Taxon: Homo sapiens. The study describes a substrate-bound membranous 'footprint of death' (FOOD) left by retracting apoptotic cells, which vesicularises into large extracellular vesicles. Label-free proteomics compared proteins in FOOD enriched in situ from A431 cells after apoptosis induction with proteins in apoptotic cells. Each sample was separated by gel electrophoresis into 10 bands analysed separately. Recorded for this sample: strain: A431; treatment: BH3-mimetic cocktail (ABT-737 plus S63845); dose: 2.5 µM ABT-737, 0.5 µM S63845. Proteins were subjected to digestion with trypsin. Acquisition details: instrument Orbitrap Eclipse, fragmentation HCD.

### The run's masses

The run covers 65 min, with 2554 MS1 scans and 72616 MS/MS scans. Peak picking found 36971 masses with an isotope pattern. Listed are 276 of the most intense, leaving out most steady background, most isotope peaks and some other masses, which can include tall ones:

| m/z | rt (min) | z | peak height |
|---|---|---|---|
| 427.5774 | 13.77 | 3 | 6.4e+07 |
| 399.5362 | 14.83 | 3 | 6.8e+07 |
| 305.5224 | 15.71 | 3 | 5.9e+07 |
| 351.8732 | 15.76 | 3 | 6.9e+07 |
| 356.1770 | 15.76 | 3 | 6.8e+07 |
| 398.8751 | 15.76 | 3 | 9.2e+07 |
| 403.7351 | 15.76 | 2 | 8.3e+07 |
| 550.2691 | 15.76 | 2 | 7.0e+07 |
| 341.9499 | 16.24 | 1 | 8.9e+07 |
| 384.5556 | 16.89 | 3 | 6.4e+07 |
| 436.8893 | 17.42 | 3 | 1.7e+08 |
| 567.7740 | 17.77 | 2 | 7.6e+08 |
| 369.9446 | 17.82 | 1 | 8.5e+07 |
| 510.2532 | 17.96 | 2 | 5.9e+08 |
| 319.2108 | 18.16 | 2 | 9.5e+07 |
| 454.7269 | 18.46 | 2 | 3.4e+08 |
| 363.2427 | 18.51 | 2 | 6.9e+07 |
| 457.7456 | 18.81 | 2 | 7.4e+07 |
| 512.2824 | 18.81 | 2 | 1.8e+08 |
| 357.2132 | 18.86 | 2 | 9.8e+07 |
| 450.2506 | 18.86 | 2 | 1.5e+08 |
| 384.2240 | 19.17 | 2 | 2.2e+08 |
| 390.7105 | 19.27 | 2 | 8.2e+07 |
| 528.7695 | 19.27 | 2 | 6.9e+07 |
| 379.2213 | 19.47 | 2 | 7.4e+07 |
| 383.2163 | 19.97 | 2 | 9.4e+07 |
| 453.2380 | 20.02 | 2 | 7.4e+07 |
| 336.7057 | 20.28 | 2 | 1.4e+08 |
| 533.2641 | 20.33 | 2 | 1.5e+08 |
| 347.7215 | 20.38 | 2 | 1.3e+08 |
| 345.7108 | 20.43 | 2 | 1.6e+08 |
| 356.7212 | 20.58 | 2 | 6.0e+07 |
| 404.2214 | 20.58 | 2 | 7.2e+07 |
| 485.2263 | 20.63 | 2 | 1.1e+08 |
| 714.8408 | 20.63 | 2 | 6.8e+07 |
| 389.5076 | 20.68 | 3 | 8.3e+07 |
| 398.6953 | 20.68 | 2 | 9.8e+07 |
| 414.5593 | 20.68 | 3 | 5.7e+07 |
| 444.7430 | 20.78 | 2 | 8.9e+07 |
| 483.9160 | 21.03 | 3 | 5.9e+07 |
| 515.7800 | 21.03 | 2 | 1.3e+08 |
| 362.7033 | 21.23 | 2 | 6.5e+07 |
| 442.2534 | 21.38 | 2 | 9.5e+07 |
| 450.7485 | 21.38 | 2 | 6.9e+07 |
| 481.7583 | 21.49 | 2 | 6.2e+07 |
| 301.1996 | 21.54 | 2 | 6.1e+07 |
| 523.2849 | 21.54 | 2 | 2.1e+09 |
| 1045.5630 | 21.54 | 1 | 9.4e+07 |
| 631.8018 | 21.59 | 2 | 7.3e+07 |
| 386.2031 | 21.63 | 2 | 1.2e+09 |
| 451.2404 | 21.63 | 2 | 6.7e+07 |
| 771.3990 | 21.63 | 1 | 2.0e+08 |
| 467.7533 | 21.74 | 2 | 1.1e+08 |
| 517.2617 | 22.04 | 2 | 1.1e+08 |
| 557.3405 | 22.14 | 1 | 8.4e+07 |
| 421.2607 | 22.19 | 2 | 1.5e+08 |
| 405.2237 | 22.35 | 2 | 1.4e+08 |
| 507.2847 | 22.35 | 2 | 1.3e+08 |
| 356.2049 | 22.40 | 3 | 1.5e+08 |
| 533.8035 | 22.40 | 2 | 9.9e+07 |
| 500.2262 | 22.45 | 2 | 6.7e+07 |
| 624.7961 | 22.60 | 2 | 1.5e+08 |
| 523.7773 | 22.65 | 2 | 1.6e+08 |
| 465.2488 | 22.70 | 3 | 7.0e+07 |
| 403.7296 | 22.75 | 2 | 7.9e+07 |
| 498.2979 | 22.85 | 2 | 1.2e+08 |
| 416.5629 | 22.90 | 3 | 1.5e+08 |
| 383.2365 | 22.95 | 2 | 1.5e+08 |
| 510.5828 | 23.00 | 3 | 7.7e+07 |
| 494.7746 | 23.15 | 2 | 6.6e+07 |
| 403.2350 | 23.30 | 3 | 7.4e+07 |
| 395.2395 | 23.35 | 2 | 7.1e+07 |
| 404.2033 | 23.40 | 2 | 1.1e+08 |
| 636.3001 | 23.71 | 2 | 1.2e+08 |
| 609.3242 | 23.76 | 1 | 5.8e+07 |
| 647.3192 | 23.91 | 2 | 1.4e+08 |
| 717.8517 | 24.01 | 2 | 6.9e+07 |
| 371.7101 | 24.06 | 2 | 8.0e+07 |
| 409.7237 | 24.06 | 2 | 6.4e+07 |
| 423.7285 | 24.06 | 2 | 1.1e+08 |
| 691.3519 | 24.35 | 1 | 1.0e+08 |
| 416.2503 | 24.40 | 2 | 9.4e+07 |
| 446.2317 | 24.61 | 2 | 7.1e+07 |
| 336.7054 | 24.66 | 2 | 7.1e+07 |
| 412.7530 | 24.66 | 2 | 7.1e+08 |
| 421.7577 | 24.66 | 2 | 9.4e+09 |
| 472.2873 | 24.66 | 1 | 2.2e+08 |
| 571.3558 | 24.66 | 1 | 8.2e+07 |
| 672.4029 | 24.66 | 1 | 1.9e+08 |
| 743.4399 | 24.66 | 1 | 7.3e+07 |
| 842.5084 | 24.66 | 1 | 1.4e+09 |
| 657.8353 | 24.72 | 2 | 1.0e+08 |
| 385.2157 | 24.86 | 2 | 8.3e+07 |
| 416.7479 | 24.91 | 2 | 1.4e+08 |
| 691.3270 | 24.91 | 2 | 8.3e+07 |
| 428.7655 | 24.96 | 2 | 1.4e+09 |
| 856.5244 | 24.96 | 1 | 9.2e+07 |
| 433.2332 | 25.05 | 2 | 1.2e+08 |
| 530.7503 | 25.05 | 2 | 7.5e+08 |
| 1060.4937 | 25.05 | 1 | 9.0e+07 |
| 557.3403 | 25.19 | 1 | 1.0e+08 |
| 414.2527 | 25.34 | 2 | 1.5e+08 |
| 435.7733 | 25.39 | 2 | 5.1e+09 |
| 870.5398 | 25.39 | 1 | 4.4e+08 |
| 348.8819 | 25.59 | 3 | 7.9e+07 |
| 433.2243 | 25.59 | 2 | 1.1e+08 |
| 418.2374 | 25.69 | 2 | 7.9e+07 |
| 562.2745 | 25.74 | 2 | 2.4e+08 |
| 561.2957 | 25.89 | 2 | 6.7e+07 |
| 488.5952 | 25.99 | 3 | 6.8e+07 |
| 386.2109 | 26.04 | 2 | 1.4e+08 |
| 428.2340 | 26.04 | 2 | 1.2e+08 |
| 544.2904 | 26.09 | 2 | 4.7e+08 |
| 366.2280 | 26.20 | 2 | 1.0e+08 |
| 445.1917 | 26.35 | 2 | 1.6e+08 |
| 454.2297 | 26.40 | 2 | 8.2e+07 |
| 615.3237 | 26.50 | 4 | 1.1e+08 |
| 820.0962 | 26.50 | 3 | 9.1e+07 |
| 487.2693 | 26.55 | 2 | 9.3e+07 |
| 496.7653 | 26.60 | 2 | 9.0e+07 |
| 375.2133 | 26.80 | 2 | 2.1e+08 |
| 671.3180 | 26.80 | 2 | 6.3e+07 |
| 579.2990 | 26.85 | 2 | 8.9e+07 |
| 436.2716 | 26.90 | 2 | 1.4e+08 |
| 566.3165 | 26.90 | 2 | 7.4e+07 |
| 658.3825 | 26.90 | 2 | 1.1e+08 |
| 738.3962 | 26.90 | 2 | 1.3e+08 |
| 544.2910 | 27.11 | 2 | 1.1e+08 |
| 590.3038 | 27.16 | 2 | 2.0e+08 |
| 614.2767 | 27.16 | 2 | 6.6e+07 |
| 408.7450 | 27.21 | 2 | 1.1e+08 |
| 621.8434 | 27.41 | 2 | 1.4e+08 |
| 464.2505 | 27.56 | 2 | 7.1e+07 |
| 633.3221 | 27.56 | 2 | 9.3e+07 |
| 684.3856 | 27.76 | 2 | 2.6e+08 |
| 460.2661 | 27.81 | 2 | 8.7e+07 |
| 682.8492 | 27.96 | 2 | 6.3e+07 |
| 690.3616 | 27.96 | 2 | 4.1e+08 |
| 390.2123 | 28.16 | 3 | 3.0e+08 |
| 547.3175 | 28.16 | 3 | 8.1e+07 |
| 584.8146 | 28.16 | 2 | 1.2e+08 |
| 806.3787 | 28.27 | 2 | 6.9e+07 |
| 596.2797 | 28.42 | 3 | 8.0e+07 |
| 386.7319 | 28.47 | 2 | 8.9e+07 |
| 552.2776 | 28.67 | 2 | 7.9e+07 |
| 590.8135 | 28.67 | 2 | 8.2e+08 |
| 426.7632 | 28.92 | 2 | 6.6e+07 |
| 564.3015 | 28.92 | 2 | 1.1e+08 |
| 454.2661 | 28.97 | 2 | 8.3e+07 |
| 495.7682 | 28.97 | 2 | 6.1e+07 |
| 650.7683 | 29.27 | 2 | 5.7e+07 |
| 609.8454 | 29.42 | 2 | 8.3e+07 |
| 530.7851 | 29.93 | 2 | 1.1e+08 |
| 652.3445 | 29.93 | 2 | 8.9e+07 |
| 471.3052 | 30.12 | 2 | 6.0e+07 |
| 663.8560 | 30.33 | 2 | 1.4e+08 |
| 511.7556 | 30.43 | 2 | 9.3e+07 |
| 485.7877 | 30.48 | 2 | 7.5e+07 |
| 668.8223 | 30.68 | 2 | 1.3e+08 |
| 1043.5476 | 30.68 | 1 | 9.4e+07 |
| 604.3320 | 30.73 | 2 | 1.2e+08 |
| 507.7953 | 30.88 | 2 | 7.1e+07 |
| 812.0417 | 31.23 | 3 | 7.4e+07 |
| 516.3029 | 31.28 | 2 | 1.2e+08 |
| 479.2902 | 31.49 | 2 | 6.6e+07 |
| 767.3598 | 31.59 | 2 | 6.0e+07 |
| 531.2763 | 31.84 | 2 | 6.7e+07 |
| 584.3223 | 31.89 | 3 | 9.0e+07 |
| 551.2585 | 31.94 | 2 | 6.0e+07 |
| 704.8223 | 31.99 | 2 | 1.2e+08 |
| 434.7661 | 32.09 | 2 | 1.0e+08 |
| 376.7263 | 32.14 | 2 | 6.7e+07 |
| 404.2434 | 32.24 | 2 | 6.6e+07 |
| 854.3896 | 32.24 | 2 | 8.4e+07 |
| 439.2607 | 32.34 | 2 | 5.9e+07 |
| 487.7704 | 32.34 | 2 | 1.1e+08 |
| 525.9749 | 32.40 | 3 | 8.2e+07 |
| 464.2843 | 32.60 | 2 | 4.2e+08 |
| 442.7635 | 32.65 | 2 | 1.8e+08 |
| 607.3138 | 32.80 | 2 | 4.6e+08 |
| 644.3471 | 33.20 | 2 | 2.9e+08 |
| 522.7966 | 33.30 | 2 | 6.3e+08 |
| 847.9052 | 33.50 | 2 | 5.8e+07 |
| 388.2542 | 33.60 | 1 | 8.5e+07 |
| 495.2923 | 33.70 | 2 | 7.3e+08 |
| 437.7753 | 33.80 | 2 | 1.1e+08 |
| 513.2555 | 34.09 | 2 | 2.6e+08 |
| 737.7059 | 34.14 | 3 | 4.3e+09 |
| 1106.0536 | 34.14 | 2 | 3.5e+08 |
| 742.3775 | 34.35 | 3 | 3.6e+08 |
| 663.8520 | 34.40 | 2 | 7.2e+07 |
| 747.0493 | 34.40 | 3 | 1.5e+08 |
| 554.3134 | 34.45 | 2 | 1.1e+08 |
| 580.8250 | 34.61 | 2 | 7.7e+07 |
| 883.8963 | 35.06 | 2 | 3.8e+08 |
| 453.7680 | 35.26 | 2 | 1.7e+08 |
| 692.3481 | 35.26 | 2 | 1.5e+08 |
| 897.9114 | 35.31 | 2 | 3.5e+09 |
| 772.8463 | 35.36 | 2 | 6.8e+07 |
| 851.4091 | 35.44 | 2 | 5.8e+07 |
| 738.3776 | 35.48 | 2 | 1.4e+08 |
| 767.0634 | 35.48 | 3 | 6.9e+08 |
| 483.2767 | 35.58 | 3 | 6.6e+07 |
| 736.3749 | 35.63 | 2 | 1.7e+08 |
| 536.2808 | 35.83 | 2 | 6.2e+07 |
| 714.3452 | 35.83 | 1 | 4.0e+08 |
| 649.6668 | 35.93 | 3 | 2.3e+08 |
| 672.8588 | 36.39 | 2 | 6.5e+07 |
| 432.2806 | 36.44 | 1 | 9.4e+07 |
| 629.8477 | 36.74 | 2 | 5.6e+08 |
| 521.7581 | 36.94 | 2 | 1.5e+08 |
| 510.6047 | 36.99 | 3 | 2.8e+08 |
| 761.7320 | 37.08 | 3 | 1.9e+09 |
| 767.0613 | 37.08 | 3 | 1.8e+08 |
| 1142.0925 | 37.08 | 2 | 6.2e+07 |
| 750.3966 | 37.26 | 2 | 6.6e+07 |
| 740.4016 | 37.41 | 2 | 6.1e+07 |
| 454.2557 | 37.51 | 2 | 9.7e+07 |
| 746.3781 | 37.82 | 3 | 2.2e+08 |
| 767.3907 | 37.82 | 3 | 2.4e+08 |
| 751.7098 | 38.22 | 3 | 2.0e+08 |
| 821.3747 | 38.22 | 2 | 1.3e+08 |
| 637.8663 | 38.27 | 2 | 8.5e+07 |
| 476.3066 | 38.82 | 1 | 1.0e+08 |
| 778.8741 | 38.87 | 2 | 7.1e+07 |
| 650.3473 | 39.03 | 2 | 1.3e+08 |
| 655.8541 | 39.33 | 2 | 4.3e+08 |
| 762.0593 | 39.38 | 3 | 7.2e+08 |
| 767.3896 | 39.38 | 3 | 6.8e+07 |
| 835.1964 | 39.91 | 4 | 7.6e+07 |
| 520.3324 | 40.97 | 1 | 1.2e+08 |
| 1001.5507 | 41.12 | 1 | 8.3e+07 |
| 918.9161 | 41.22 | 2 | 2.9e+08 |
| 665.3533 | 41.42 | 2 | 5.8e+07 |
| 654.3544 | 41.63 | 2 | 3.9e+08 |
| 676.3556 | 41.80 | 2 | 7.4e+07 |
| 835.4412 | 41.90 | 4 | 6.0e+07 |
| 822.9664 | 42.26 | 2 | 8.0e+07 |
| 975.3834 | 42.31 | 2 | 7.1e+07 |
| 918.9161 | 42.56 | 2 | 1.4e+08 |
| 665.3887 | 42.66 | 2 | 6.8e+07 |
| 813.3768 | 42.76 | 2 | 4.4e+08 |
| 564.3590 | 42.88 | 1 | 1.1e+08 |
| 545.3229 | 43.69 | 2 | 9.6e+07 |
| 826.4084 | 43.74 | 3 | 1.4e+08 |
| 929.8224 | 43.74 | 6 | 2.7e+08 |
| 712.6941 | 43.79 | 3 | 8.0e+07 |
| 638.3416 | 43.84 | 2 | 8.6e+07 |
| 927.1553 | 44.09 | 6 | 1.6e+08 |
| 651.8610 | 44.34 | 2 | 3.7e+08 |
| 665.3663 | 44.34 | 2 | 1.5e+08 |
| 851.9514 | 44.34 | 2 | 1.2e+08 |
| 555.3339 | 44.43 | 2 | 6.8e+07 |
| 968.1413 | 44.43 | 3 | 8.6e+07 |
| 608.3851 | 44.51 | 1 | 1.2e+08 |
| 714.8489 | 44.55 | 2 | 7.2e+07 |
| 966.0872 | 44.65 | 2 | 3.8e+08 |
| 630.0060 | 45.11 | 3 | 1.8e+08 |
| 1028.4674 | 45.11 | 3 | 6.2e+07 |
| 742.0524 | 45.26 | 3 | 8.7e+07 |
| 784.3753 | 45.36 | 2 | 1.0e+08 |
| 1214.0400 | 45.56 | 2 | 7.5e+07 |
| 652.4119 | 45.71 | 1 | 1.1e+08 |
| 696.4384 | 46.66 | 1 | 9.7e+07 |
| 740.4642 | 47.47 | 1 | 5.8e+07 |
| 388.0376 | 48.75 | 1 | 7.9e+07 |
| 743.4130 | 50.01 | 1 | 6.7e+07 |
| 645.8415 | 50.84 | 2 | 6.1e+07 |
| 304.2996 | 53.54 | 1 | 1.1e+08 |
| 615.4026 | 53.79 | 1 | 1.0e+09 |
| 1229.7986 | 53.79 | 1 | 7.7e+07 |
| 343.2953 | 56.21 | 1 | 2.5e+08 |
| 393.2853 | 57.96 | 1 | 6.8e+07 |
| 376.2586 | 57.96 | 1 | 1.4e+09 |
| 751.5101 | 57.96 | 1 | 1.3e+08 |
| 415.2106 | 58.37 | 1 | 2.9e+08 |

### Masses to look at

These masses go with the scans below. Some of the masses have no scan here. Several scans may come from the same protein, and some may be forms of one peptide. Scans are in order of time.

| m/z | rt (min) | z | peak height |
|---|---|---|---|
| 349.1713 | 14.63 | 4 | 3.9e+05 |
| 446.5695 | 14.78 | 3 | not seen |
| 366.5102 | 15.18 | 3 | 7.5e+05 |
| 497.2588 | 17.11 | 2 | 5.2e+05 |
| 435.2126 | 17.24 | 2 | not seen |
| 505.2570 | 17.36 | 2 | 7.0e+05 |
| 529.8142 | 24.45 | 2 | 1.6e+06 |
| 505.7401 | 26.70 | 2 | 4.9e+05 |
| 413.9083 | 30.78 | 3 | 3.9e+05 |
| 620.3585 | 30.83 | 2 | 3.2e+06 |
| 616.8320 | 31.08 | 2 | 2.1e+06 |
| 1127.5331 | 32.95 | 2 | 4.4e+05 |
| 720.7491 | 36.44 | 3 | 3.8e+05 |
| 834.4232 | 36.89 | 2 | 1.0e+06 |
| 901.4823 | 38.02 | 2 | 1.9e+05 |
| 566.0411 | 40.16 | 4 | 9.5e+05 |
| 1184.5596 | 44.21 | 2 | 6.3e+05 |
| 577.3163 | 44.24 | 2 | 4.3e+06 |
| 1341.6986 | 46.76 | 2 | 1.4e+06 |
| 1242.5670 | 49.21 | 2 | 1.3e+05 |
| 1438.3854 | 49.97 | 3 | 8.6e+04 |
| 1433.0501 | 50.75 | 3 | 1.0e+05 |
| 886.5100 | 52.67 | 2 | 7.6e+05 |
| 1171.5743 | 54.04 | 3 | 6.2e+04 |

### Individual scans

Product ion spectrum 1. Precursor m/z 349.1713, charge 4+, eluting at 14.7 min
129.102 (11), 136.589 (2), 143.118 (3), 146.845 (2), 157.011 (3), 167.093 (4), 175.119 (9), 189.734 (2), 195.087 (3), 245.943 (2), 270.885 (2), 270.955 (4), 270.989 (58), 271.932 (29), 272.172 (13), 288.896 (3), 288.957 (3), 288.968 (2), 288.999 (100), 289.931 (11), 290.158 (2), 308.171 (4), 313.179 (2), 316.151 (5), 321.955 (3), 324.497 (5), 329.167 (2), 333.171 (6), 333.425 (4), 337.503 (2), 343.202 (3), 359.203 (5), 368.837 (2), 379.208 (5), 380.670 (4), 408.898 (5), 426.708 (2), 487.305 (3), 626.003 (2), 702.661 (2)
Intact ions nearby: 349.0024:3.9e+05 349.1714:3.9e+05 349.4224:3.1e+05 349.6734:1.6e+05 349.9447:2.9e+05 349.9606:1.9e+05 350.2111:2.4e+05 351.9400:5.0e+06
Fragment ions: 175.119 [y1] | 272.172 [y2] | 136.589 [y2^2] | 359.203 [y3] | 487.305 [y4] | 195.087 [b2] | 308.171 [b3] | 379.208 [b4] | 316.151 [b6^2] | 380.670 [b7^2] | 290.158 [b3-18] | 167.093 [a2] | 333.171 [precursor-64^4] | 333.425 [precursor-64^4 13C]
Best match: HGLAHDEM(+15.99)KSPR (99%)
Source protein: Thyroid hormone receptor-associated protein 3 (THRAP3, Q9Y2W1)

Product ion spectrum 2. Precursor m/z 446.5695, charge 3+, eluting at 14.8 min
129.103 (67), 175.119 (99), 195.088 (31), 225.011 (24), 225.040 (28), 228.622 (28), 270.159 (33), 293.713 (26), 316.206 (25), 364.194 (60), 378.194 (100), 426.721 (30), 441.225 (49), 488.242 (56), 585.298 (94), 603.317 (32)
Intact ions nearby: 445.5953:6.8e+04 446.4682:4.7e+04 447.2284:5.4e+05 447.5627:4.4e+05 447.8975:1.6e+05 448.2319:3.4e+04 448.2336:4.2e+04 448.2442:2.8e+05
Fragment ions: none
Best match: no peptide assigned

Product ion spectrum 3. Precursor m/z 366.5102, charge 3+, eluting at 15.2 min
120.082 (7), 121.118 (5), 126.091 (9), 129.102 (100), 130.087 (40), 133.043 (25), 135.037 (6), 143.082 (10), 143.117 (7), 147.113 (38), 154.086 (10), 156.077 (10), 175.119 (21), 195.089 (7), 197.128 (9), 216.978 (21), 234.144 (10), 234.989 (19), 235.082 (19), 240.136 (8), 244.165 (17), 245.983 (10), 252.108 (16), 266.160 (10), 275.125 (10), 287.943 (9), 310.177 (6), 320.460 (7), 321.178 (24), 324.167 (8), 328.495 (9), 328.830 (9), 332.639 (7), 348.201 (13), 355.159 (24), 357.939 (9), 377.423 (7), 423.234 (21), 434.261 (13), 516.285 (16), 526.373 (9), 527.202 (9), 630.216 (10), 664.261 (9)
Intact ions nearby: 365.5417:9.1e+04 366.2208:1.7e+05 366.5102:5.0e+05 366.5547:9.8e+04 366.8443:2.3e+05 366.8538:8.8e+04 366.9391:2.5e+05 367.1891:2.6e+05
Fragment ions: 147.113 [y1] | 234.144 [y2] | 321.178 [y3] | 434.261 [y4] | 328.495 [y9^3] | 252.108 [b2] | 527.202 [b5] | 664.261 [b6] | 332.639 [b6^2] | 129.102 [y1-18] | 130.087 [y1-17] | 235.082 [b2-17] | 328.830 [y9^3 13C]
Best match: NHSMGHISSK (99%)
Source protein: WD repeat-containing protein 20 (WDR20, Q8TBZ3)

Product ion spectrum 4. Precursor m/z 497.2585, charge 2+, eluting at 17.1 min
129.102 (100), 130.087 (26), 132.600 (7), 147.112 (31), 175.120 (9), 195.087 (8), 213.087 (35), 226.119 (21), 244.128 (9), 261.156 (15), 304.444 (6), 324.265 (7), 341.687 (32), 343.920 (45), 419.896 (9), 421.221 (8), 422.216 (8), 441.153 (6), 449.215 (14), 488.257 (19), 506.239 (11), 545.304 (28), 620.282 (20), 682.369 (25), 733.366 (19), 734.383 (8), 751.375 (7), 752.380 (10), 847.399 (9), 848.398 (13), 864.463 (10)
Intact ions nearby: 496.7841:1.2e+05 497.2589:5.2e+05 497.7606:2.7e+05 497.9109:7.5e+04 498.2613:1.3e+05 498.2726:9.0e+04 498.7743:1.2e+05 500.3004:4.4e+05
Fragment ions: 147.112 [y1] | 261.156 [y2] | 545.304 [y6] | 682.369 [y7] | 341.687 [y7^2] | 213.087 [b2] | 449.215 [b4] | 506.239 [b5] | 620.282 [b7] | 733.366 [b8] | 847.399 [b9] | 129.102 [y1-18] | 130.087 [y1-17] | 244.128 [y2-17] | 421.221 [a4] | 488.257 [precursor-18^2] | 195.087 [internal HG]
Best match: (+26.02)-EGVHGGGLNK (90%)
Source protein: Profilin-2 (PFN2, P35080)

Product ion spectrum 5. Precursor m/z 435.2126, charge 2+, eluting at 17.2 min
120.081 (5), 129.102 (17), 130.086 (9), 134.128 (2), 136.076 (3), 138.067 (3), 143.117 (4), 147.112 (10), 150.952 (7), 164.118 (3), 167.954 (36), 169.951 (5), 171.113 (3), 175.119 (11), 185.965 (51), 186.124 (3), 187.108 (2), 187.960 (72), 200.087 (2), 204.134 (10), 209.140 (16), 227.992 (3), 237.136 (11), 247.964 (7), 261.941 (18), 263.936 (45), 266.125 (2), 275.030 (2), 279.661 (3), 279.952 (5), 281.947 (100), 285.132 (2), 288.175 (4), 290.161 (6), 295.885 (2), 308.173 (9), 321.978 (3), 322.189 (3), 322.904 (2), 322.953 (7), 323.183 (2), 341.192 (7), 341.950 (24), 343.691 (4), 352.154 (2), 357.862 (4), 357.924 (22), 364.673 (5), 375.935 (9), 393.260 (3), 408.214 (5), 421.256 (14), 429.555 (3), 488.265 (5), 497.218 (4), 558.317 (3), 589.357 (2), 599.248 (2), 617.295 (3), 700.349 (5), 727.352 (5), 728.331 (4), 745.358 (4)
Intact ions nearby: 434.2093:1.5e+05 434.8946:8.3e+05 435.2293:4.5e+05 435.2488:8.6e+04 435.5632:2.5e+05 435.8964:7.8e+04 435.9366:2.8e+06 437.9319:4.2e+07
Fragment ions: none
Best match: unknown

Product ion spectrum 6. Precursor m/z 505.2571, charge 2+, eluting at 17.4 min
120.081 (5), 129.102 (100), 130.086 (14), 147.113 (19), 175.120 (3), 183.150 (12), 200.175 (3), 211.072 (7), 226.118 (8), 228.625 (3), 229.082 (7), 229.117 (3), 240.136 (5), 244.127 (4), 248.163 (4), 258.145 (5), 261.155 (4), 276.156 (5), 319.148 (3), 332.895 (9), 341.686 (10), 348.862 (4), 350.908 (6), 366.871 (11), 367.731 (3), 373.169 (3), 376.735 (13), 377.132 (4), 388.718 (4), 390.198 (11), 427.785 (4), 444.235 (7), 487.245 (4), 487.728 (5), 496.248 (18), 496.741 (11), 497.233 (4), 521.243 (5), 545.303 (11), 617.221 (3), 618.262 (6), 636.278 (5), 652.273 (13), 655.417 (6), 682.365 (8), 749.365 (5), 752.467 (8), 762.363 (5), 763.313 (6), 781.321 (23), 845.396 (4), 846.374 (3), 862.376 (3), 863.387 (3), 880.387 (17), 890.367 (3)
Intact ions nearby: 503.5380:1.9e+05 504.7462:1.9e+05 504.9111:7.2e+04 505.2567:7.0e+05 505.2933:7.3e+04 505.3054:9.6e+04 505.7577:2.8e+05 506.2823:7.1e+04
Against scan 4, this peptide measures about 16.00 Da heavier. The peaks in common include scan 4's y1, y2, y6, y7 and y7^2. Moved by the same mass: scan 4's b2 to 229.082, b7 to 636.278, b8 to 749.365, b9 to 863.387.
Fragment ions: 147.113 [y1] | 261.155 [y2] | 545.303 [y6] | 682.365 [y7] | 341.686 [y7^2] | 229.082 [b2] | 636.278 [b7] | 749.365 [b8] | 863.387 [b9] | 129.102 [y1-18] | 130.086 [y1-17] | 244.127 [y2-17] | 211.072 [b2-18] | 618.262 [b7-18] | 845.396 [b9-18] | 846.374 [b9-17] | 496.248 [precursor-18^2] | 496.741 [precursor-17^2]
Best match: (+42.01)-EGVHGGGLNK (80%)
Source protein: Profilin-2 (PFN2, P35080), if the peptide is right

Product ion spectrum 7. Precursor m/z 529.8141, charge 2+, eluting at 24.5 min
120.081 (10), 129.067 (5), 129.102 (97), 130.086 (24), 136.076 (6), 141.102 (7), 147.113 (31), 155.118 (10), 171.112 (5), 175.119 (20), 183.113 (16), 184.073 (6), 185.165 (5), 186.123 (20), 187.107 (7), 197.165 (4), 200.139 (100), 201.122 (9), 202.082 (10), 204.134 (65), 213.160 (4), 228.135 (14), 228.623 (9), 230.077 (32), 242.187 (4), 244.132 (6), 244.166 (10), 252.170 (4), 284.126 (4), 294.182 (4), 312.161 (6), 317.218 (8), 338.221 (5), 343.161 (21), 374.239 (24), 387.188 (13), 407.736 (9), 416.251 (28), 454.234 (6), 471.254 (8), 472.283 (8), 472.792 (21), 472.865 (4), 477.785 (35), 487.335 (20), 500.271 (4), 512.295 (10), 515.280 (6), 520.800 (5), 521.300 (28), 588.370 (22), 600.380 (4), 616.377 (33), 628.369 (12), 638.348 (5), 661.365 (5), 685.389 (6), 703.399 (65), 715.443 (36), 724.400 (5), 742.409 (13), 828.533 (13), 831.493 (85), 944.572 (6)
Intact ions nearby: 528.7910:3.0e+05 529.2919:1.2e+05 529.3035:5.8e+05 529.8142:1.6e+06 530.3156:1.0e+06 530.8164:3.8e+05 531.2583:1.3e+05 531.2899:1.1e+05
Fragment ions: 147.113 [y1] | 204.134 [y2] | 317.218 [y3] | 374.239 [y4] | 244.166 [y5^2] | 588.370 [y6] | 703.399 [y7] | 831.493 [y8] | 416.251 [y8^2] | 944.572 [y9] | 472.792 [y9^2] | 228.135 [b2] | 471.254 [b4] | 685.389 [b6] | 742.409 [b7] | 129.102 [y1-18] | 130.086 [y1-17] | 186.123 [y2-18] | 187.107 [y2-17] | 407.736 [y8-17^2] | 338.221 [b3-18] | 454.234 [b4-17] | 724.400 [b7-18] | 200.139 [a2] | 521.300 [precursor-17^2] | 171.112 [internal LG] | 242.187 [internal LK] | 244.132 [internal KD] | 387.188 [internal DTLG]
Best match: NLKDTLGIGK (75%); NLKDTLGLGK (25%)
The sequence fits with Ile and with Leu.
Source protein: SH2/SH3 adapter protein NCK1 (NCK1, P16333) (or a close relative)

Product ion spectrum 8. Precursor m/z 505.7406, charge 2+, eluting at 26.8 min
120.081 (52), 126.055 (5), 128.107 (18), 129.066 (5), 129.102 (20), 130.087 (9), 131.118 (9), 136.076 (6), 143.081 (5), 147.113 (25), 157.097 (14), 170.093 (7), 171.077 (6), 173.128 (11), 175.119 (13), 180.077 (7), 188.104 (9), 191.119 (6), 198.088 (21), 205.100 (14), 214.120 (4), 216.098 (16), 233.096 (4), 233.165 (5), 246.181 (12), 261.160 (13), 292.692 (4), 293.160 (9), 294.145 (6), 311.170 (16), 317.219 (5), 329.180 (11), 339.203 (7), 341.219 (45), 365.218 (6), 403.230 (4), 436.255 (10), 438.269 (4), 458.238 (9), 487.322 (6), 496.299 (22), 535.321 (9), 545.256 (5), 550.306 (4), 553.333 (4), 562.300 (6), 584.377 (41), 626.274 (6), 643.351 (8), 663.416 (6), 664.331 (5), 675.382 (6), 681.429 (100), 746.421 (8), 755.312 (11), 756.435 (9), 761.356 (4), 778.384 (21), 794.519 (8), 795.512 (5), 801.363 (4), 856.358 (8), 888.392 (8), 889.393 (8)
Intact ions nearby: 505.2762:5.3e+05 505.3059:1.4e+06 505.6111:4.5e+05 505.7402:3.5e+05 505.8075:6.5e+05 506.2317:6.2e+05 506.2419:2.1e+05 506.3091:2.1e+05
Fragment ions: 175.119 [y1] | 403.230 [y3] | 778.384 [y6] | 233.096 [b2] | 761.356 [y6-17] | 205.100 [a2] | 120.081 [imm. F]
Best match: TMNNFLDR (80%)
Source protein: Desmoglein-1 (DSG1, Q02413), if the peptide is right
Likely co-fragmented peptide: QSLPPGLAVK (2+), giving 147.113 [y1] | 216.098 [b2] | 246.181 [y2] | 317.219 [y3] | 329.180 [b3] | 487.322 [y5] | 584.377 [y6] | 681.429 [y7] | 794.519 [y8]

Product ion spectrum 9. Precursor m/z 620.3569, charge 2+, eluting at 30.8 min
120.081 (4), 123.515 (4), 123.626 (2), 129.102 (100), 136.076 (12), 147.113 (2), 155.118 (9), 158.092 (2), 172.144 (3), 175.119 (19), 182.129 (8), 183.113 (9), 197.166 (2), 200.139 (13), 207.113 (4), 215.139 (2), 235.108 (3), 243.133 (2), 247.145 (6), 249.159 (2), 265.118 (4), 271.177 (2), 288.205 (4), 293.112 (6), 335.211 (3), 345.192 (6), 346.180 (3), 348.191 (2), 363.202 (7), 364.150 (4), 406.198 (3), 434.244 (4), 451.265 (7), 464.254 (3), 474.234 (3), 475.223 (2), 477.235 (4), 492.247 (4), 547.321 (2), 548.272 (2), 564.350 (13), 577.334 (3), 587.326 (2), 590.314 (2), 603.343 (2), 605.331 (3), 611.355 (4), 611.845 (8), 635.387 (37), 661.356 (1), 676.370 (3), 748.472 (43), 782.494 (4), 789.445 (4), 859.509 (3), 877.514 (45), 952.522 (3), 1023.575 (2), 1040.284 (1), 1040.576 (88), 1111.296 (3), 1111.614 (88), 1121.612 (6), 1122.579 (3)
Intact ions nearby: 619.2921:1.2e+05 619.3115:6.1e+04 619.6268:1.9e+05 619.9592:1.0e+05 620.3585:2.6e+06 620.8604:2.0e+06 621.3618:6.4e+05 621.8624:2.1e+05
Fragment ions: 175.119 [y1] | 288.205 [y2] | 451.265 [y3] | 564.350 [y4] | 635.387 [y5] | 748.472 [y6] | 877.514 [y7] | 1040.576 [y8] | 1111.614 [y9] | 200.139 [b2] | 363.202 [b3] | 492.247 [b4] | 605.331 [b5] | 676.370 [b6] | 789.445 [b7] | 952.522 [b8] | 158.092 [y1-17] | 271.177 [y2-17] | 434.244 [y3-17] | 547.321 [y4-17] | 859.509 [y7-18] | 182.129 [b2-18] | 183.113 [b2-17] | 345.192 [b3-18] | 346.180 [b3-17] | 474.234 [b4-18] | 475.223 [b4-17] | 587.326 [b5-18] | 172.144 [a2] | 335.211 [a3] | 464.254 [a4] | 577.334 [a5] | 611.355 [precursor-18^2] | 611.845 [precursor-17^2] | 207.113 [internal AY-28] | 215.139 [internal EL-28] | 235.108 [internal AY] | 243.133 [internal EL] | 265.118 [internal YE-28] | 293.112 [internal YE] | 348.191 [internal ALY] | 364.150 [internal AYE] | 406.198 [internal YEL] | 477.235 [internal AYEL] | 136.076 [imm. Y]
Best match: KAYELALYLR (99%)
Source protein: a variant or close relative of Profilin-2 (PFN2, P35080)

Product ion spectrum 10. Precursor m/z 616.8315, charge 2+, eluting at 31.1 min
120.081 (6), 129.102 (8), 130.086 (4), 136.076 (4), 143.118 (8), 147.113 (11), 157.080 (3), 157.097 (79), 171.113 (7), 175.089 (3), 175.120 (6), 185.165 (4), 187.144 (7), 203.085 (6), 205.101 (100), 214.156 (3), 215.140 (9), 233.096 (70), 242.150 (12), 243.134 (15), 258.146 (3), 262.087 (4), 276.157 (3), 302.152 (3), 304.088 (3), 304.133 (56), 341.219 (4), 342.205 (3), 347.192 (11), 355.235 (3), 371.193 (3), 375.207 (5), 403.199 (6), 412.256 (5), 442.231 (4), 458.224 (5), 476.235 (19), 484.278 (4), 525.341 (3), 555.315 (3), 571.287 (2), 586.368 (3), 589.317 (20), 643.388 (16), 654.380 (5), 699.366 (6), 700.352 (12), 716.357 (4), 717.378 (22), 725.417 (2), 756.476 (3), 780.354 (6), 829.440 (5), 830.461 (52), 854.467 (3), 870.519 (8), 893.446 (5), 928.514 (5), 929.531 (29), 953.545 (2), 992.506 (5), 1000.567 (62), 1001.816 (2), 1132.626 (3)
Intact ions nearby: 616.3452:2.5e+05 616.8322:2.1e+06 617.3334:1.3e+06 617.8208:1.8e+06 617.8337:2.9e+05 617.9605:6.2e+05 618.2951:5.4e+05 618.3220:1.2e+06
Fragment ions: 147.113 [y1] | 276.157 [y2] | 347.192 [y3] | 476.235 [y4] | 589.317 [y5] | 717.378 [y6] | 830.461 [y7] | 929.531 [y8] | 1000.567 [y9] | 233.096 [b2] | 304.133 [b3] | 403.199 [b4] | 129.102 [y1-18] | 130.086 [y1-17] | 258.146 [y2-18] | 458.224 [y4-18] | 699.366 [y6-18] | 700.352 [y6-17] | 205.101 [a2] | 375.207 [a4] | 143.118 [internal AV-28] | 171.113 [internal AV] | 175.089 [internal MA-28] | 203.085 [internal MA] | 214.156 [internal LQ-28] | 215.140 [internal IE-28] | 242.150 [internal LQ] | 243.134 [internal IE] | 302.152 [internal MAV] | 341.219 [internal VLQ] | 355.235 [internal LQI] | 371.193 [internal QIE] | 412.256 [internal AVLQ] | 442.231 [internal QIEA] | 484.278 [internal LQIE]
Best match: TMAVLQIEAEK (99%)
Source protein: NADH dehydrogenase [ubiquinone] 1 beta subcomplex subunit 5, mitochondrial (NDUFB5, O43674)

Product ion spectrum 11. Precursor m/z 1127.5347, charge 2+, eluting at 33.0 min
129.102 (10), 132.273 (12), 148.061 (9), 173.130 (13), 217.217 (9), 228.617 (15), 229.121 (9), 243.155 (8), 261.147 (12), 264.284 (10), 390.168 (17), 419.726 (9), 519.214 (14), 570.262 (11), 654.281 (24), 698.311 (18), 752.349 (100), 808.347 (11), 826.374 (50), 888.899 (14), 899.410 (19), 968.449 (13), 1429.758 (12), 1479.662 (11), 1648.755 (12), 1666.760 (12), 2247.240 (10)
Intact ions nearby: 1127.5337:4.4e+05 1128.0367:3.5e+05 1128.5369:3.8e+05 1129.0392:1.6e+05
Fragment ions: 148.061 [y1] | 261.147 [y2] | 570.262 [b4] | 698.311 [b5] | 826.374 [b6] | 1479.662 [b12] | 390.168 [b3-17] | 1648.755 [b14-17] | 888.899 [b15-17^2]
Best match: KYDYQQPQNQADSVQLSLE (90%)
Source protein: Small integral membrane protein 19 (SMIM19, Q96E16)

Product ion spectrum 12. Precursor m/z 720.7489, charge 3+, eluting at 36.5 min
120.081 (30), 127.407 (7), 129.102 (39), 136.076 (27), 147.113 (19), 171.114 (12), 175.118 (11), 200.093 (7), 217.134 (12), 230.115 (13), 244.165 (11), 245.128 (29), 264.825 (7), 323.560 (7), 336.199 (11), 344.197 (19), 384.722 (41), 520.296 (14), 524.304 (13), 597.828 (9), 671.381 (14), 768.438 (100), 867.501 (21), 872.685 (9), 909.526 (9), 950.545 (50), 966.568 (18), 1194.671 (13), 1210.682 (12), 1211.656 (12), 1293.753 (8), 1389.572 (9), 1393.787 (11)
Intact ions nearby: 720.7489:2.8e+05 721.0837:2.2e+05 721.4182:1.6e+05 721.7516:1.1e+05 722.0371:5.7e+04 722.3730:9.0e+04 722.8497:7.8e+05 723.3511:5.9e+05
Fragment ions: 175.118 [y1] | 671.381 [y6] | 336.199 [y6^2] | 768.438 [y7] | 384.722 [y7^2] | 867.501 [y8] | 966.568 [y9] | 1210.682 [y11] | 909.526 [y17^2] | 230.115 [b2] | 950.545 [b9] | 524.304 [b10^2] | 1194.671 [b11] | 597.828 [b11^2] | 1293.753 [b12] | 171.114 [internal AV] | 217.134 [internal PF-28] | 245.128 [internal PF] | 344.197 [internal VPF] | 120.081 [imm. F]
Best match: TQLSRPPAVPFVVPPTLQGR (90%)
Source protein: Synaptotagmin-15 (SYT15, Q9BQS2)

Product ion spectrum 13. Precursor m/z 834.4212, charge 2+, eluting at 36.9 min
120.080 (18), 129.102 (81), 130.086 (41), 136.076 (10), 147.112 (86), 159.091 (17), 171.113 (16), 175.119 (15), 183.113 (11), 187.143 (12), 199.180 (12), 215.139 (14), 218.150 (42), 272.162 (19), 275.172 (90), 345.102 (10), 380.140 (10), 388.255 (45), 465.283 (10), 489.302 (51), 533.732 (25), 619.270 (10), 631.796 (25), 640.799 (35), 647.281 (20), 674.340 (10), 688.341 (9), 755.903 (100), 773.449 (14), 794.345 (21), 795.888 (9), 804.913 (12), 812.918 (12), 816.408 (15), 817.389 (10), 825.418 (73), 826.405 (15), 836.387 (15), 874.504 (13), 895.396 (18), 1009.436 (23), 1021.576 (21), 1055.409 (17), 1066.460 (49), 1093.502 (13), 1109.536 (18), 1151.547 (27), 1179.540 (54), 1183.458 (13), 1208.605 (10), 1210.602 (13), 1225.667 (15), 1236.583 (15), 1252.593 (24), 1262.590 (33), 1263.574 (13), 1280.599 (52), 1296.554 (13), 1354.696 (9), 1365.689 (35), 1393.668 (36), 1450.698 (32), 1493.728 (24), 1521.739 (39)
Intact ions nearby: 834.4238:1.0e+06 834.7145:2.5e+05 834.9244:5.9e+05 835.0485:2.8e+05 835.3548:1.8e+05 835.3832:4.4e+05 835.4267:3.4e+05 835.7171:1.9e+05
Fragment ions: 147.112 [y1] | 218.150 [y2] | 275.172 [y3] | 388.255 [y4] | 489.302 [y5] | 773.449 [y8] | 874.504 [y9] | 1021.576 [y10] | 1225.667 [y12] | 1354.696 [y13] | 755.903 [y14^2] | 647.281 [b5] | 794.345 [b6] | 895.396 [b7] | 1009.436 [b8] | 1066.460 [b9] | 533.732 [b9^2] | 1179.540 [b10] | 1280.599 [b11] | 640.799 [b11^2] | 1393.668 [b12] | 1450.698 [b13] | 1521.739 [b14] | 129.102 [y1-18] | 130.086 [y1-17] | 1262.590 [b11-18] | 1263.574 [b11-17] | 631.796 [b11-18^2] | 688.341 [b12-18^2] | 1151.547 [a10] | 1252.593 [a11] | 1493.728 [a14] | 825.418 [precursor-18^2] | 171.113 [internal GL] | 187.143 [internal LT-28] | 215.139 [internal LT] | 272.162 [internal GLT] | 120.080 [imm. F]
Best match: (+42.01)-DREGFFTNGLTLGAK (50%)
Source protein: Profilin-2 (PFN2, P35080), if the peptide is right

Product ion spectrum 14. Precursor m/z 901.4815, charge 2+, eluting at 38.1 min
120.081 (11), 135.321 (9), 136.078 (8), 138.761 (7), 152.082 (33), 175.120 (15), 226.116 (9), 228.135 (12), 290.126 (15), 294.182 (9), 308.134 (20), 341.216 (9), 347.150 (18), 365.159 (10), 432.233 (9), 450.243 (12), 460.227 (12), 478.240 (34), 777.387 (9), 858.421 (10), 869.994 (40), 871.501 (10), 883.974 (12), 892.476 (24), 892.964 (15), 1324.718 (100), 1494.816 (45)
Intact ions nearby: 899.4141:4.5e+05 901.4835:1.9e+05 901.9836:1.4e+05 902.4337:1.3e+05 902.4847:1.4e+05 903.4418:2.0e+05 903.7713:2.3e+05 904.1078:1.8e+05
Fragment ions: 175.120 [y1] | 871.501 [y7] | 1324.718 [y11] | 1494.816 [y13] | 308.134 [b2] | 365.159 [b3] | 478.240 [b4] | 290.126 [b2-18] | 347.150 [b3-18] | 460.227 [b4-18] | 152.082 [a1] | 450.243 [a4] | 892.476 [precursor-18^2] | 892.964 [precursor-17^2] | 228.135 [internal LN] | 341.216 [internal NLL]
Best match: (+42.01)-HQGLPQEVLNENLLR (35%)
Source protein: Alpha-S1-casein (CSN1S1, P02662, Bos taurus), a common contaminant, if the peptide is right

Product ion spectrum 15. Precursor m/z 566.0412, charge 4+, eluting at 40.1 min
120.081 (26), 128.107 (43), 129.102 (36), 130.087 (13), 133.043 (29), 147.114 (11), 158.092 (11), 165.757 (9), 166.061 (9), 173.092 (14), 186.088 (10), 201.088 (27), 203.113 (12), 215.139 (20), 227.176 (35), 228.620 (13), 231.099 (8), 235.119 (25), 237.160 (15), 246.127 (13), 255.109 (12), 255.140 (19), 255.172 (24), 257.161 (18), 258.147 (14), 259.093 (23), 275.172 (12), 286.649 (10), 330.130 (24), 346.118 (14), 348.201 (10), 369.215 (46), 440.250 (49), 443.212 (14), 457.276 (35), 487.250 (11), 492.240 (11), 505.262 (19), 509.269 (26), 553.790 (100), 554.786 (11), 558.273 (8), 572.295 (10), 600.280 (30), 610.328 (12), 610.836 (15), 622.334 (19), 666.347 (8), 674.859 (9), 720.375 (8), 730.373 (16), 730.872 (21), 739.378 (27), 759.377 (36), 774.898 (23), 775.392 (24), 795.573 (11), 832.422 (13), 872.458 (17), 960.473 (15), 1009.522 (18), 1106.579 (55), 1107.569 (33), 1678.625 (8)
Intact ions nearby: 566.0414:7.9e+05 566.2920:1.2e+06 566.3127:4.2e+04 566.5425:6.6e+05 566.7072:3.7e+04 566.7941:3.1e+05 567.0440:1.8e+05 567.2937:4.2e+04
Fragment ions: 147.114 [y1] | 275.172 [y2] | 759.377 [y6] | 872.458 [y7] | 1009.522 [y8] | 505.262 [y8^2] | 1106.579 [y9] | 553.790 [y9^2] | 610.328 [y10^2] | 674.859 [y11^2] | 739.378 [y12^2] | 774.898 [y13^2] | 255.172 [b2] | 369.215 [b3] | 440.250 [b4] | 600.280 [b5] | 129.102 [y1-18] | 130.087 [y1-17] | 257.161 [y2-18] | 258.147 [y2-17] | 666.347 [y11-17^2] | 730.373 [y12-18^2] | 730.872 [y12-17^2] | 237.160 [b2-18] | 128.107 [a1] | 227.176 [a2] | 158.092 [internal NA-28] | 173.092 [internal AE-28] | 186.088 [internal NA] | 201.088 [internal AE] | 231.099 [internal EE-28] | 235.119 [internal PH] | 259.093 [internal EE] | 330.130 [internal AEE] | 346.118 [internal NAC(+57.02)] | 348.201 [internal LPH] | 443.212 [internal LAEE] | 120.081 [imm. F] | 133.043 [imm. C(cam)]
Best match: (+42.01)-LVNAC(+57.02)LAEELPHIHAFEQK (90%)
Source protein: BolA-like protein 2 (BOLA2, Q9H3K6)

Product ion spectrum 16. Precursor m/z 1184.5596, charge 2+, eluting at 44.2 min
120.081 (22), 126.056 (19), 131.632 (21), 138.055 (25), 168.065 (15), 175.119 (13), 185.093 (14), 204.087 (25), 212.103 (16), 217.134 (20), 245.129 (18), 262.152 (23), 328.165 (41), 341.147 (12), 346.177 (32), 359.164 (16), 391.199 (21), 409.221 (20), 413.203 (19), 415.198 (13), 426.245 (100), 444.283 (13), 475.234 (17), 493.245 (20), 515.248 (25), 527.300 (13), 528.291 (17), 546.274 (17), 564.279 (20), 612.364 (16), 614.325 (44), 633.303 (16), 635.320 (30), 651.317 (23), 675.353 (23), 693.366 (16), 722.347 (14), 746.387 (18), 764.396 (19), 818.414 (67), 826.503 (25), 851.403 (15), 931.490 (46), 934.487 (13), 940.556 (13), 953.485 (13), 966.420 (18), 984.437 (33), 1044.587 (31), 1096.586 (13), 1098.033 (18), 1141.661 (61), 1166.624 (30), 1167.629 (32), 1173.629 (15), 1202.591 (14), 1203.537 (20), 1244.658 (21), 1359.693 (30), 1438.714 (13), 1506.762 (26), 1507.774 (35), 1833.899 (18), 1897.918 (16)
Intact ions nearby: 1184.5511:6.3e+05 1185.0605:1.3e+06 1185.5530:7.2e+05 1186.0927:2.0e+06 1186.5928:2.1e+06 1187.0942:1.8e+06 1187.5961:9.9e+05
Fragment ions: 175.119 [y1] | 426.245 [y4] | 527.300 [y5] | 614.325 [y6] | 818.414 [y8] | 931.490 [y9] | 1044.587 [y10] | 1173.629 [y11] | 1244.658 [y12] | 1359.693 [y13] | 1506.762 [y14] | 409.221 [y4-17] | 341.147 [b4-18] | 413.203 [internal PSLD] | 120.081 [imm. F] | 1507.774 [y14 13C]
Best match: SSPSLDQM(+15.99)FDAEILGFSTPPGR (99%)
Source protein: Protein SYS1 homolog (SYS1, Q8N2H4)

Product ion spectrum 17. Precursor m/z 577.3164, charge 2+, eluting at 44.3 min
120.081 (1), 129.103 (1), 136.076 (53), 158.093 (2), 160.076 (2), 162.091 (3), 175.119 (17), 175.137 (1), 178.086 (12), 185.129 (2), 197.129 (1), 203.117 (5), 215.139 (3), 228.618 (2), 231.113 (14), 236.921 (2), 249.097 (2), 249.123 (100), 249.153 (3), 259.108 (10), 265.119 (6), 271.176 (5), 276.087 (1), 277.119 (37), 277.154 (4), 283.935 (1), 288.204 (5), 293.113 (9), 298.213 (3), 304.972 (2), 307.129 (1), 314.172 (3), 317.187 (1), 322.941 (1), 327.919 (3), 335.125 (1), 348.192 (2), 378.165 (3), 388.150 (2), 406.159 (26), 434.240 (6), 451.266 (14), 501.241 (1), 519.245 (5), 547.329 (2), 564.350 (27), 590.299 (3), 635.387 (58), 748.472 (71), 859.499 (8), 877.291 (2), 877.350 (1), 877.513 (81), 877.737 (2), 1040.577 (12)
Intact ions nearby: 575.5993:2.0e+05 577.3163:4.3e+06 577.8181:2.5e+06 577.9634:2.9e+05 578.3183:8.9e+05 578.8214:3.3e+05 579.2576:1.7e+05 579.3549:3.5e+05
Compared with scan 9, the neutral mass is about 86.08 Da lighter. Recurring here: that scan's y1, y2, y3, y4, y5, y6, y7 and y8. Moved by the same mass: that scan's b3 to 277.119 (b2 here), b4 to 406.159 (b3 here), b5 to 519.245 (b4 here).
Fragment ions: 175.119 [y1] | 288.204 [y2] | 451.266 [y3] | 564.350 [y4] | 635.387 [y5] | 748.472 [y6] | 877.513 [y7] | 1040.577 [y8] | 277.119 [b2] | 406.159 [b3] | 519.245 [b4] | 158.093 [y1-17] | 271.176 [y2-17] | 434.240 [y3-17] | 547.329 [y4-17] | 859.499 [y7-18] | 259.108 [b2-18] | 388.150 [b3-18] | 249.123 [a2] | 378.165 [a3] | 185.129 [internal LA] | 265.119 [internal YE-28] | 277.154 [internal LY] | 293.113 [internal YE] | 298.213 [internal LAL] | 314.172 [internal ELA] | 348.192 [internal ALY] | 136.076 [imm. Y]
Best match: (+42.01)-AYELALYLR (80%)
Source protein: a variant or close relative of Profilin-2 (PFN2, P35080), if the peptide is right

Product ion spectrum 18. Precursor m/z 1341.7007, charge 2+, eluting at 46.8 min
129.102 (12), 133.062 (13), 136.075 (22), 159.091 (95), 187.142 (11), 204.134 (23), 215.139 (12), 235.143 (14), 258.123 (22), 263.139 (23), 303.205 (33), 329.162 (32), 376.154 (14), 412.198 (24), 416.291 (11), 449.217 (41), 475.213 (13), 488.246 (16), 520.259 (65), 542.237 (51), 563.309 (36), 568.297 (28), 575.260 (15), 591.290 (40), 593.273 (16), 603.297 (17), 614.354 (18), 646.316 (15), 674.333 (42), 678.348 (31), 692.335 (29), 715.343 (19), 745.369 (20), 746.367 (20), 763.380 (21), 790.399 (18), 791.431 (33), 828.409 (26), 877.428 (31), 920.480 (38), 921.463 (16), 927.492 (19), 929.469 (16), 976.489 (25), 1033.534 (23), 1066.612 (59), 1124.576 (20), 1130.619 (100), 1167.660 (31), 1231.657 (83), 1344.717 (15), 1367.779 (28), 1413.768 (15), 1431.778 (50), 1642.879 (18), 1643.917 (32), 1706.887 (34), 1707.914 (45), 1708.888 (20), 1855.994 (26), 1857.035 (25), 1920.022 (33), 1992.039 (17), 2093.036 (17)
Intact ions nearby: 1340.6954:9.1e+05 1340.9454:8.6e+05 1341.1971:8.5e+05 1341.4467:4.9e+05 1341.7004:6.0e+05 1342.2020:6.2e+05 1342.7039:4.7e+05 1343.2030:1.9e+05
Fragment ions: 204.134 [y2] | 303.205 [y3] | 416.291 [y4] | 678.348 [y6] | 791.431 [y7] | 920.480 [y8] | 1130.619 [y10] | 1231.657 [y11] | 1431.778 [y13] | 1706.887 [y15] | 1920.022 [y18] | 263.139 [b2] | 449.217 [b3] | 520.259 [b4] | 591.290 [b5] | 692.335 [b6] | 763.380 [b7] | 877.428 [b9] | 976.489 [b10] | 129.102 [y1-18] | 614.354 [y6-64] | 1066.612 [y10-64] | 1167.660 [y11-64] | 1367.779 [y13-64] | 1413.768 [y13-18] | 674.333 [b6-18] | 745.369 [b7-18] | 235.143 [a2] | 215.139 [internal IT] | 258.123 [internal WA] | 329.162 [internal WAA] | 376.154 [internal IDM(+15.99)] | 568.297 [internal PIEID] | 136.075 [imm. Y] | 159.091 [imm. W]
Best match: YVWAATAGGVFQSITPIEIDM(+15.99)IVGK (99%)
Source protein: Profilin-2 (PFN2, P35080)

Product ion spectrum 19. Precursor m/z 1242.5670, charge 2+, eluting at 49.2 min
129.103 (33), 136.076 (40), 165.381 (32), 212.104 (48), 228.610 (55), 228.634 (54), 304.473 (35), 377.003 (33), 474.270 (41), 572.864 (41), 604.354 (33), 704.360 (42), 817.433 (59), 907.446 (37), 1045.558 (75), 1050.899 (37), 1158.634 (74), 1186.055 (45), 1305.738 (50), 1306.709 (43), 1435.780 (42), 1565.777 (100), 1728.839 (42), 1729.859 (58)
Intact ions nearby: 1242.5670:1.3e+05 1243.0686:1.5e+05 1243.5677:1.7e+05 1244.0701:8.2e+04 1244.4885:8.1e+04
Fragment ions: 474.270 [y4] | 704.360 [y6] | 817.433 [y7] | 1045.558 [y9] | 1158.634 [y10] | 1565.777 [y13] | 1728.839 [y14] | 212.104 [b2] | 136.076 [imm. Y]
Best match: NPEGDENYMEFLEVLTEGLER (90%)
Source protein: Solute carrier family 12 member 6 (SLC12A6, Q9UHW9)

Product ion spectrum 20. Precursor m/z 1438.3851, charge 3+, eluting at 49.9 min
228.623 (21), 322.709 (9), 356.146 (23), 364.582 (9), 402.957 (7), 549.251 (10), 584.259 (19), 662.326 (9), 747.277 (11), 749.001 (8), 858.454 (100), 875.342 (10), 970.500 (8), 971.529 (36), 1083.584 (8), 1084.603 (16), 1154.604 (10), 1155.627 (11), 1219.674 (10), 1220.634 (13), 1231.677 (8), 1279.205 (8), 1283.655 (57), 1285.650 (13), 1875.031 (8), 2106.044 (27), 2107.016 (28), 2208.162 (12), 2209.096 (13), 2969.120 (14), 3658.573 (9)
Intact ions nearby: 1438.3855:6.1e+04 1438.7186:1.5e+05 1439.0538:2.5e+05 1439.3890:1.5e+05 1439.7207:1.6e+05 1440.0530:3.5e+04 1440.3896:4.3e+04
Fragment ions: 549.251 [y4] | 662.326 [y5] | 858.454 [y7] | 971.529 [y8] | 1084.603 [y9] | 1231.677 [y10] | 2106.044 [y17] | 970.500 [b8] | 1083.584 [b9] | 1154.604 [b10] | 1283.655 [b11] | 356.146 [internal EPE] | 747.277 [internal PEEDFE]
Best match: M(+15.99)RPLDIVELAEPEEVEVLEPEEDFEQFLLPVINEMR (90%)
Source protein: MORF4 family-associated protein 1 (MRFAP1, Q9Y605)

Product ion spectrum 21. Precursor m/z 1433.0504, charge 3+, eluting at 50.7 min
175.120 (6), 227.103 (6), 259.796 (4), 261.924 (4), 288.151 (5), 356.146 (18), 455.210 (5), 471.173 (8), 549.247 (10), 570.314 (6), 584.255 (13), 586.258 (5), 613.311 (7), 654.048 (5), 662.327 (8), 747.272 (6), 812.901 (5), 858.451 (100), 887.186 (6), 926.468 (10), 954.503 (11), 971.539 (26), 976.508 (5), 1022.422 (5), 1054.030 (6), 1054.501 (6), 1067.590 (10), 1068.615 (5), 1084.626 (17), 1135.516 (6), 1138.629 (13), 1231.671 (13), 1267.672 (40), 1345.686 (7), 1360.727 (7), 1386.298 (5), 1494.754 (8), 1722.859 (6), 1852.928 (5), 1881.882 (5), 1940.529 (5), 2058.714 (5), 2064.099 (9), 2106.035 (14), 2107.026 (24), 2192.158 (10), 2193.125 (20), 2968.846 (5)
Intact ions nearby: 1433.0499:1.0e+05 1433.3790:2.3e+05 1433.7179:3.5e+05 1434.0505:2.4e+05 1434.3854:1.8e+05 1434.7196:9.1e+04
Compared with scan 20, this peptide measures about 16.00 Da lighter. The peaks in common include that scan's y4, y5, y7, y8, y9, y10 and y17. Shifted by that mass: that scan's b8 to 954.503, b9 to 1067.590, b11 to 1267.672.
Fragment ions: 175.120 [y1] | 549.247 [y4] | 662.327 [y5] | 858.451 [y7] | 971.539 [y8] | 1084.626 [y9] | 1231.671 [y10] | 2106.035 [y17] | 288.151 [b2] | 613.311 [b5] | 954.503 [b8] | 1067.590 [b9] | 1138.629 [b10] | 1267.672 [b11] | 2192.158 [b19] | 227.103 [internal EP] | 356.146 [internal EPE] | 471.173 [internal PEED] | 584.255 [internal PEEVE] | 2107.026 [y17 13C]
Best match: MRPLDIVELAEPEEVEVLEPEEDFEQFLLPVINEMR (90%)
Source protein: MORF4 family-associated protein 1 (MRFAP1, Q9Y605)

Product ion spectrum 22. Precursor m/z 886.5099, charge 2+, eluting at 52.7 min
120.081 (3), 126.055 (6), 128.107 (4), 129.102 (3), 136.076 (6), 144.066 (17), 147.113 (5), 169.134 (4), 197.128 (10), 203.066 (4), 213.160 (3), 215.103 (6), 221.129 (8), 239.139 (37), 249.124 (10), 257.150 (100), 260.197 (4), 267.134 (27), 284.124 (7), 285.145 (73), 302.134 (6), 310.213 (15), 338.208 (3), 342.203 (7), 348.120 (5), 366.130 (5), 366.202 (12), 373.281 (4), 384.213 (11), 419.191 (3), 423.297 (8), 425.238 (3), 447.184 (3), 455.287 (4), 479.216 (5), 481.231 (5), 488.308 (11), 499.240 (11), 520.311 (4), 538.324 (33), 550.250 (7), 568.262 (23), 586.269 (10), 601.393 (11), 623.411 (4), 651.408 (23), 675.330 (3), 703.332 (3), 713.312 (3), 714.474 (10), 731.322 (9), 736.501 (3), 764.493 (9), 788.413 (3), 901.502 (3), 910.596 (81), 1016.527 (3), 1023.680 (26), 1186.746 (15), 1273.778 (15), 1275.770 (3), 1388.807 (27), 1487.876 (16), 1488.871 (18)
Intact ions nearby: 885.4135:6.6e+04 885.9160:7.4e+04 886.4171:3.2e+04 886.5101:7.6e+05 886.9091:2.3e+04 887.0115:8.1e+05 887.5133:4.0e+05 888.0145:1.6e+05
Fragment ions: 147.113 [y1] | 260.197 [y2] | 373.281 [y3] | 488.308 [y4] | 601.393 [y5] | 714.474 [y6] | 910.596 [y8] | 1023.680 [y9] | 1186.746 [y10] | 1273.778 [y11] | 1388.807 [y12] | 1487.876 [y13] | 285.145 [b2] | 384.213 [b3] | 499.240 [b4] | 586.269 [b5] | 129.102 [y1-18] | 267.134 [b2-18] | 366.202 [b3-18] | 481.231 [b4-18] | 568.262 [b5-18] | 731.322 [b6-18] | 144.066 [a1] | 257.150 [a2] | 169.134 [internal PV-28] | 197.128 [internal PV] | 203.066 [internal DS] | 213.160 [internal IV] | 215.103 [internal VD] | 284.124 [internal VDS-18] | 302.134 [internal VDS] | 310.213 [internal LPV] | 342.203 [internal ILD] | 348.120 [internal DSY-18] | 366.130 [internal DSY] | 423.297 [internal LPVI] | 455.287 [internal ILDI] | 479.216 [internal DSYL] | 538.324 [internal PVILD] | 651.408 [internal PVILDI] | 136.076 [imm. Y] | 1488.871 [y13 13C]
Best match: (+42.01)-EIVDSYLPVILDIIK (60%)
Source protein: Prosaposin (PSAP, P07602), if the peptide is right

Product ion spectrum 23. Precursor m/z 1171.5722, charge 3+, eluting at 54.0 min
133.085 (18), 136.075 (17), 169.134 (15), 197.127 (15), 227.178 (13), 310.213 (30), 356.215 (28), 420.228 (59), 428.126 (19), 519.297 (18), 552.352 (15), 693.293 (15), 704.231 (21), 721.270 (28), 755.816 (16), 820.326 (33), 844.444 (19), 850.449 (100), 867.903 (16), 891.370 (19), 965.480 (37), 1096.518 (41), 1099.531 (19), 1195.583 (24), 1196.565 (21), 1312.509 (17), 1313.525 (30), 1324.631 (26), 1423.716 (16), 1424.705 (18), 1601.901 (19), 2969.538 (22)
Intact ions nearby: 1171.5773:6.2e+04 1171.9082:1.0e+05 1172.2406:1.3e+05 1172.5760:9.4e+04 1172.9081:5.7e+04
Fragment ions: 420.228 [y3] | 519.297 [y4] | 850.449 [y7] | 965.480 [y8] | 1096.518 [y9] | 1195.583 [y10] | 1324.631 [y11] | 1423.716 [y12] | 721.270 [b5] | 820.326 [b6] | 891.370 [b7] | 1312.509 [b10] | 428.126 [b3-18] | 704.231 [b5-17] | 169.134 [internal PV-28] | 197.127 [internal PV] | 227.178 [internal LI] | 310.213 [internal PVL] | 136.075 [imm. Y]
Best match: (+42.01)-QC(+57.02)DQFVAEYEPVLIEILVEVMDPSFVC(+57.02)LK (35%)
Source protein: Prosaposin (PSAP, P07602), if the peptide is right

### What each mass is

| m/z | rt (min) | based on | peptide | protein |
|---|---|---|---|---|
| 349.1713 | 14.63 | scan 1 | HGLAHDEM(+15.99)KSPR | THRAP3 |
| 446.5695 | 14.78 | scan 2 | unknown | - |
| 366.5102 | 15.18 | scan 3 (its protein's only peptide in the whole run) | NHSMGHISSK | WDR20 (rests on one peptide) |
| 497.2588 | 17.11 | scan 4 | (+26.02)-EGVHGGGLNK | PFN2 |
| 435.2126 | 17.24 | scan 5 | unknown | - |
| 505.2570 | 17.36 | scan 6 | (+42.01)-EGVHGGGLNK (uncertain) | PFN2, if the peptide is right |
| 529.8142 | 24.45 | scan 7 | NLKDTLGIGK (I or L uncertain) | NCK1 (or a close relative) |
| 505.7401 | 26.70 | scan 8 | TMNNFLDR (uncertain) | DSG1, if the peptide is right |
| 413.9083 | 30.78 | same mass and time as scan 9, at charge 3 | KAYELALYLR | a variant or close relative of PFN2 |
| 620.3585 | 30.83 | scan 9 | KAYELALYLR | a variant or close relative of PFN2 |
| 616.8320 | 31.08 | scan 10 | TMAVLQIEAEK | NDUFB5 |
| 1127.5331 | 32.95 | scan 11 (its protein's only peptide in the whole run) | KYDYQQPQNQADSVQLSLE | SMIM19 (rests on one peptide) |
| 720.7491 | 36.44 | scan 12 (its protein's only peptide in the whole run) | TQLSRPPAVPFVVPPTLQGR | SYT15 (rests on one peptide) |
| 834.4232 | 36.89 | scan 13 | (+42.01)-DREGFFTNGLTLGAK (uncertain) | PFN2, if the peptide is right |
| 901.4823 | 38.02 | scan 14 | (+42.01)-HQGLPQEVLNENLLR (only a guess) | CSN1S1 of Bos taurus, a contaminant, if the peptide is right |
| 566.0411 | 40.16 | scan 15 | (+42.01)-LVNAC(+57.02)LAEELPHIHAFEQK | BOLA2 |
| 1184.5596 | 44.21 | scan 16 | SSPSLDQM(+15.99)FDAEILGFSTPPGR | SYS1 |
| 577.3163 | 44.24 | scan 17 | (+42.01)-AYELALYLR (uncertain) | a variant or close relative of PFN2, if the peptide is right |
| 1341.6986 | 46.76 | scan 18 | YVWAATAGGVFQSITPIEIDM(+15.99)IVGK | PFN2 |
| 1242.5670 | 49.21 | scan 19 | NPEGDENYMEFLEVLTEGLER | SLC12A6 |
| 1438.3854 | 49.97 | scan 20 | M(+15.99)RPLDIVELAEPEEVEVLEPEEDFEQFLLPVINEMR | MRFAP1 |
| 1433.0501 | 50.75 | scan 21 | MRPLDIVELAEPEEVEVLEPEEDFEQFLLPVINEMR | MRFAP1 |
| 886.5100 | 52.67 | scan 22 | (+42.01)-EIVDSYLPVILDIIK (uncertain) | PSAP, if the peptide is right |
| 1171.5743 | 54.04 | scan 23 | (+42.01)-QC(+57.02)DQFVAEYEPVLIEILVEVMDPSFVC(+57.02)LK (only a guess) | PSAP, if the peptide is right |

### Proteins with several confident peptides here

- Scans 4, 9 and 18: 3 peptides of Profilin-2 (PFN2, P35080) or of its close relatives. Scans 6, 13 and 17 may belong here too.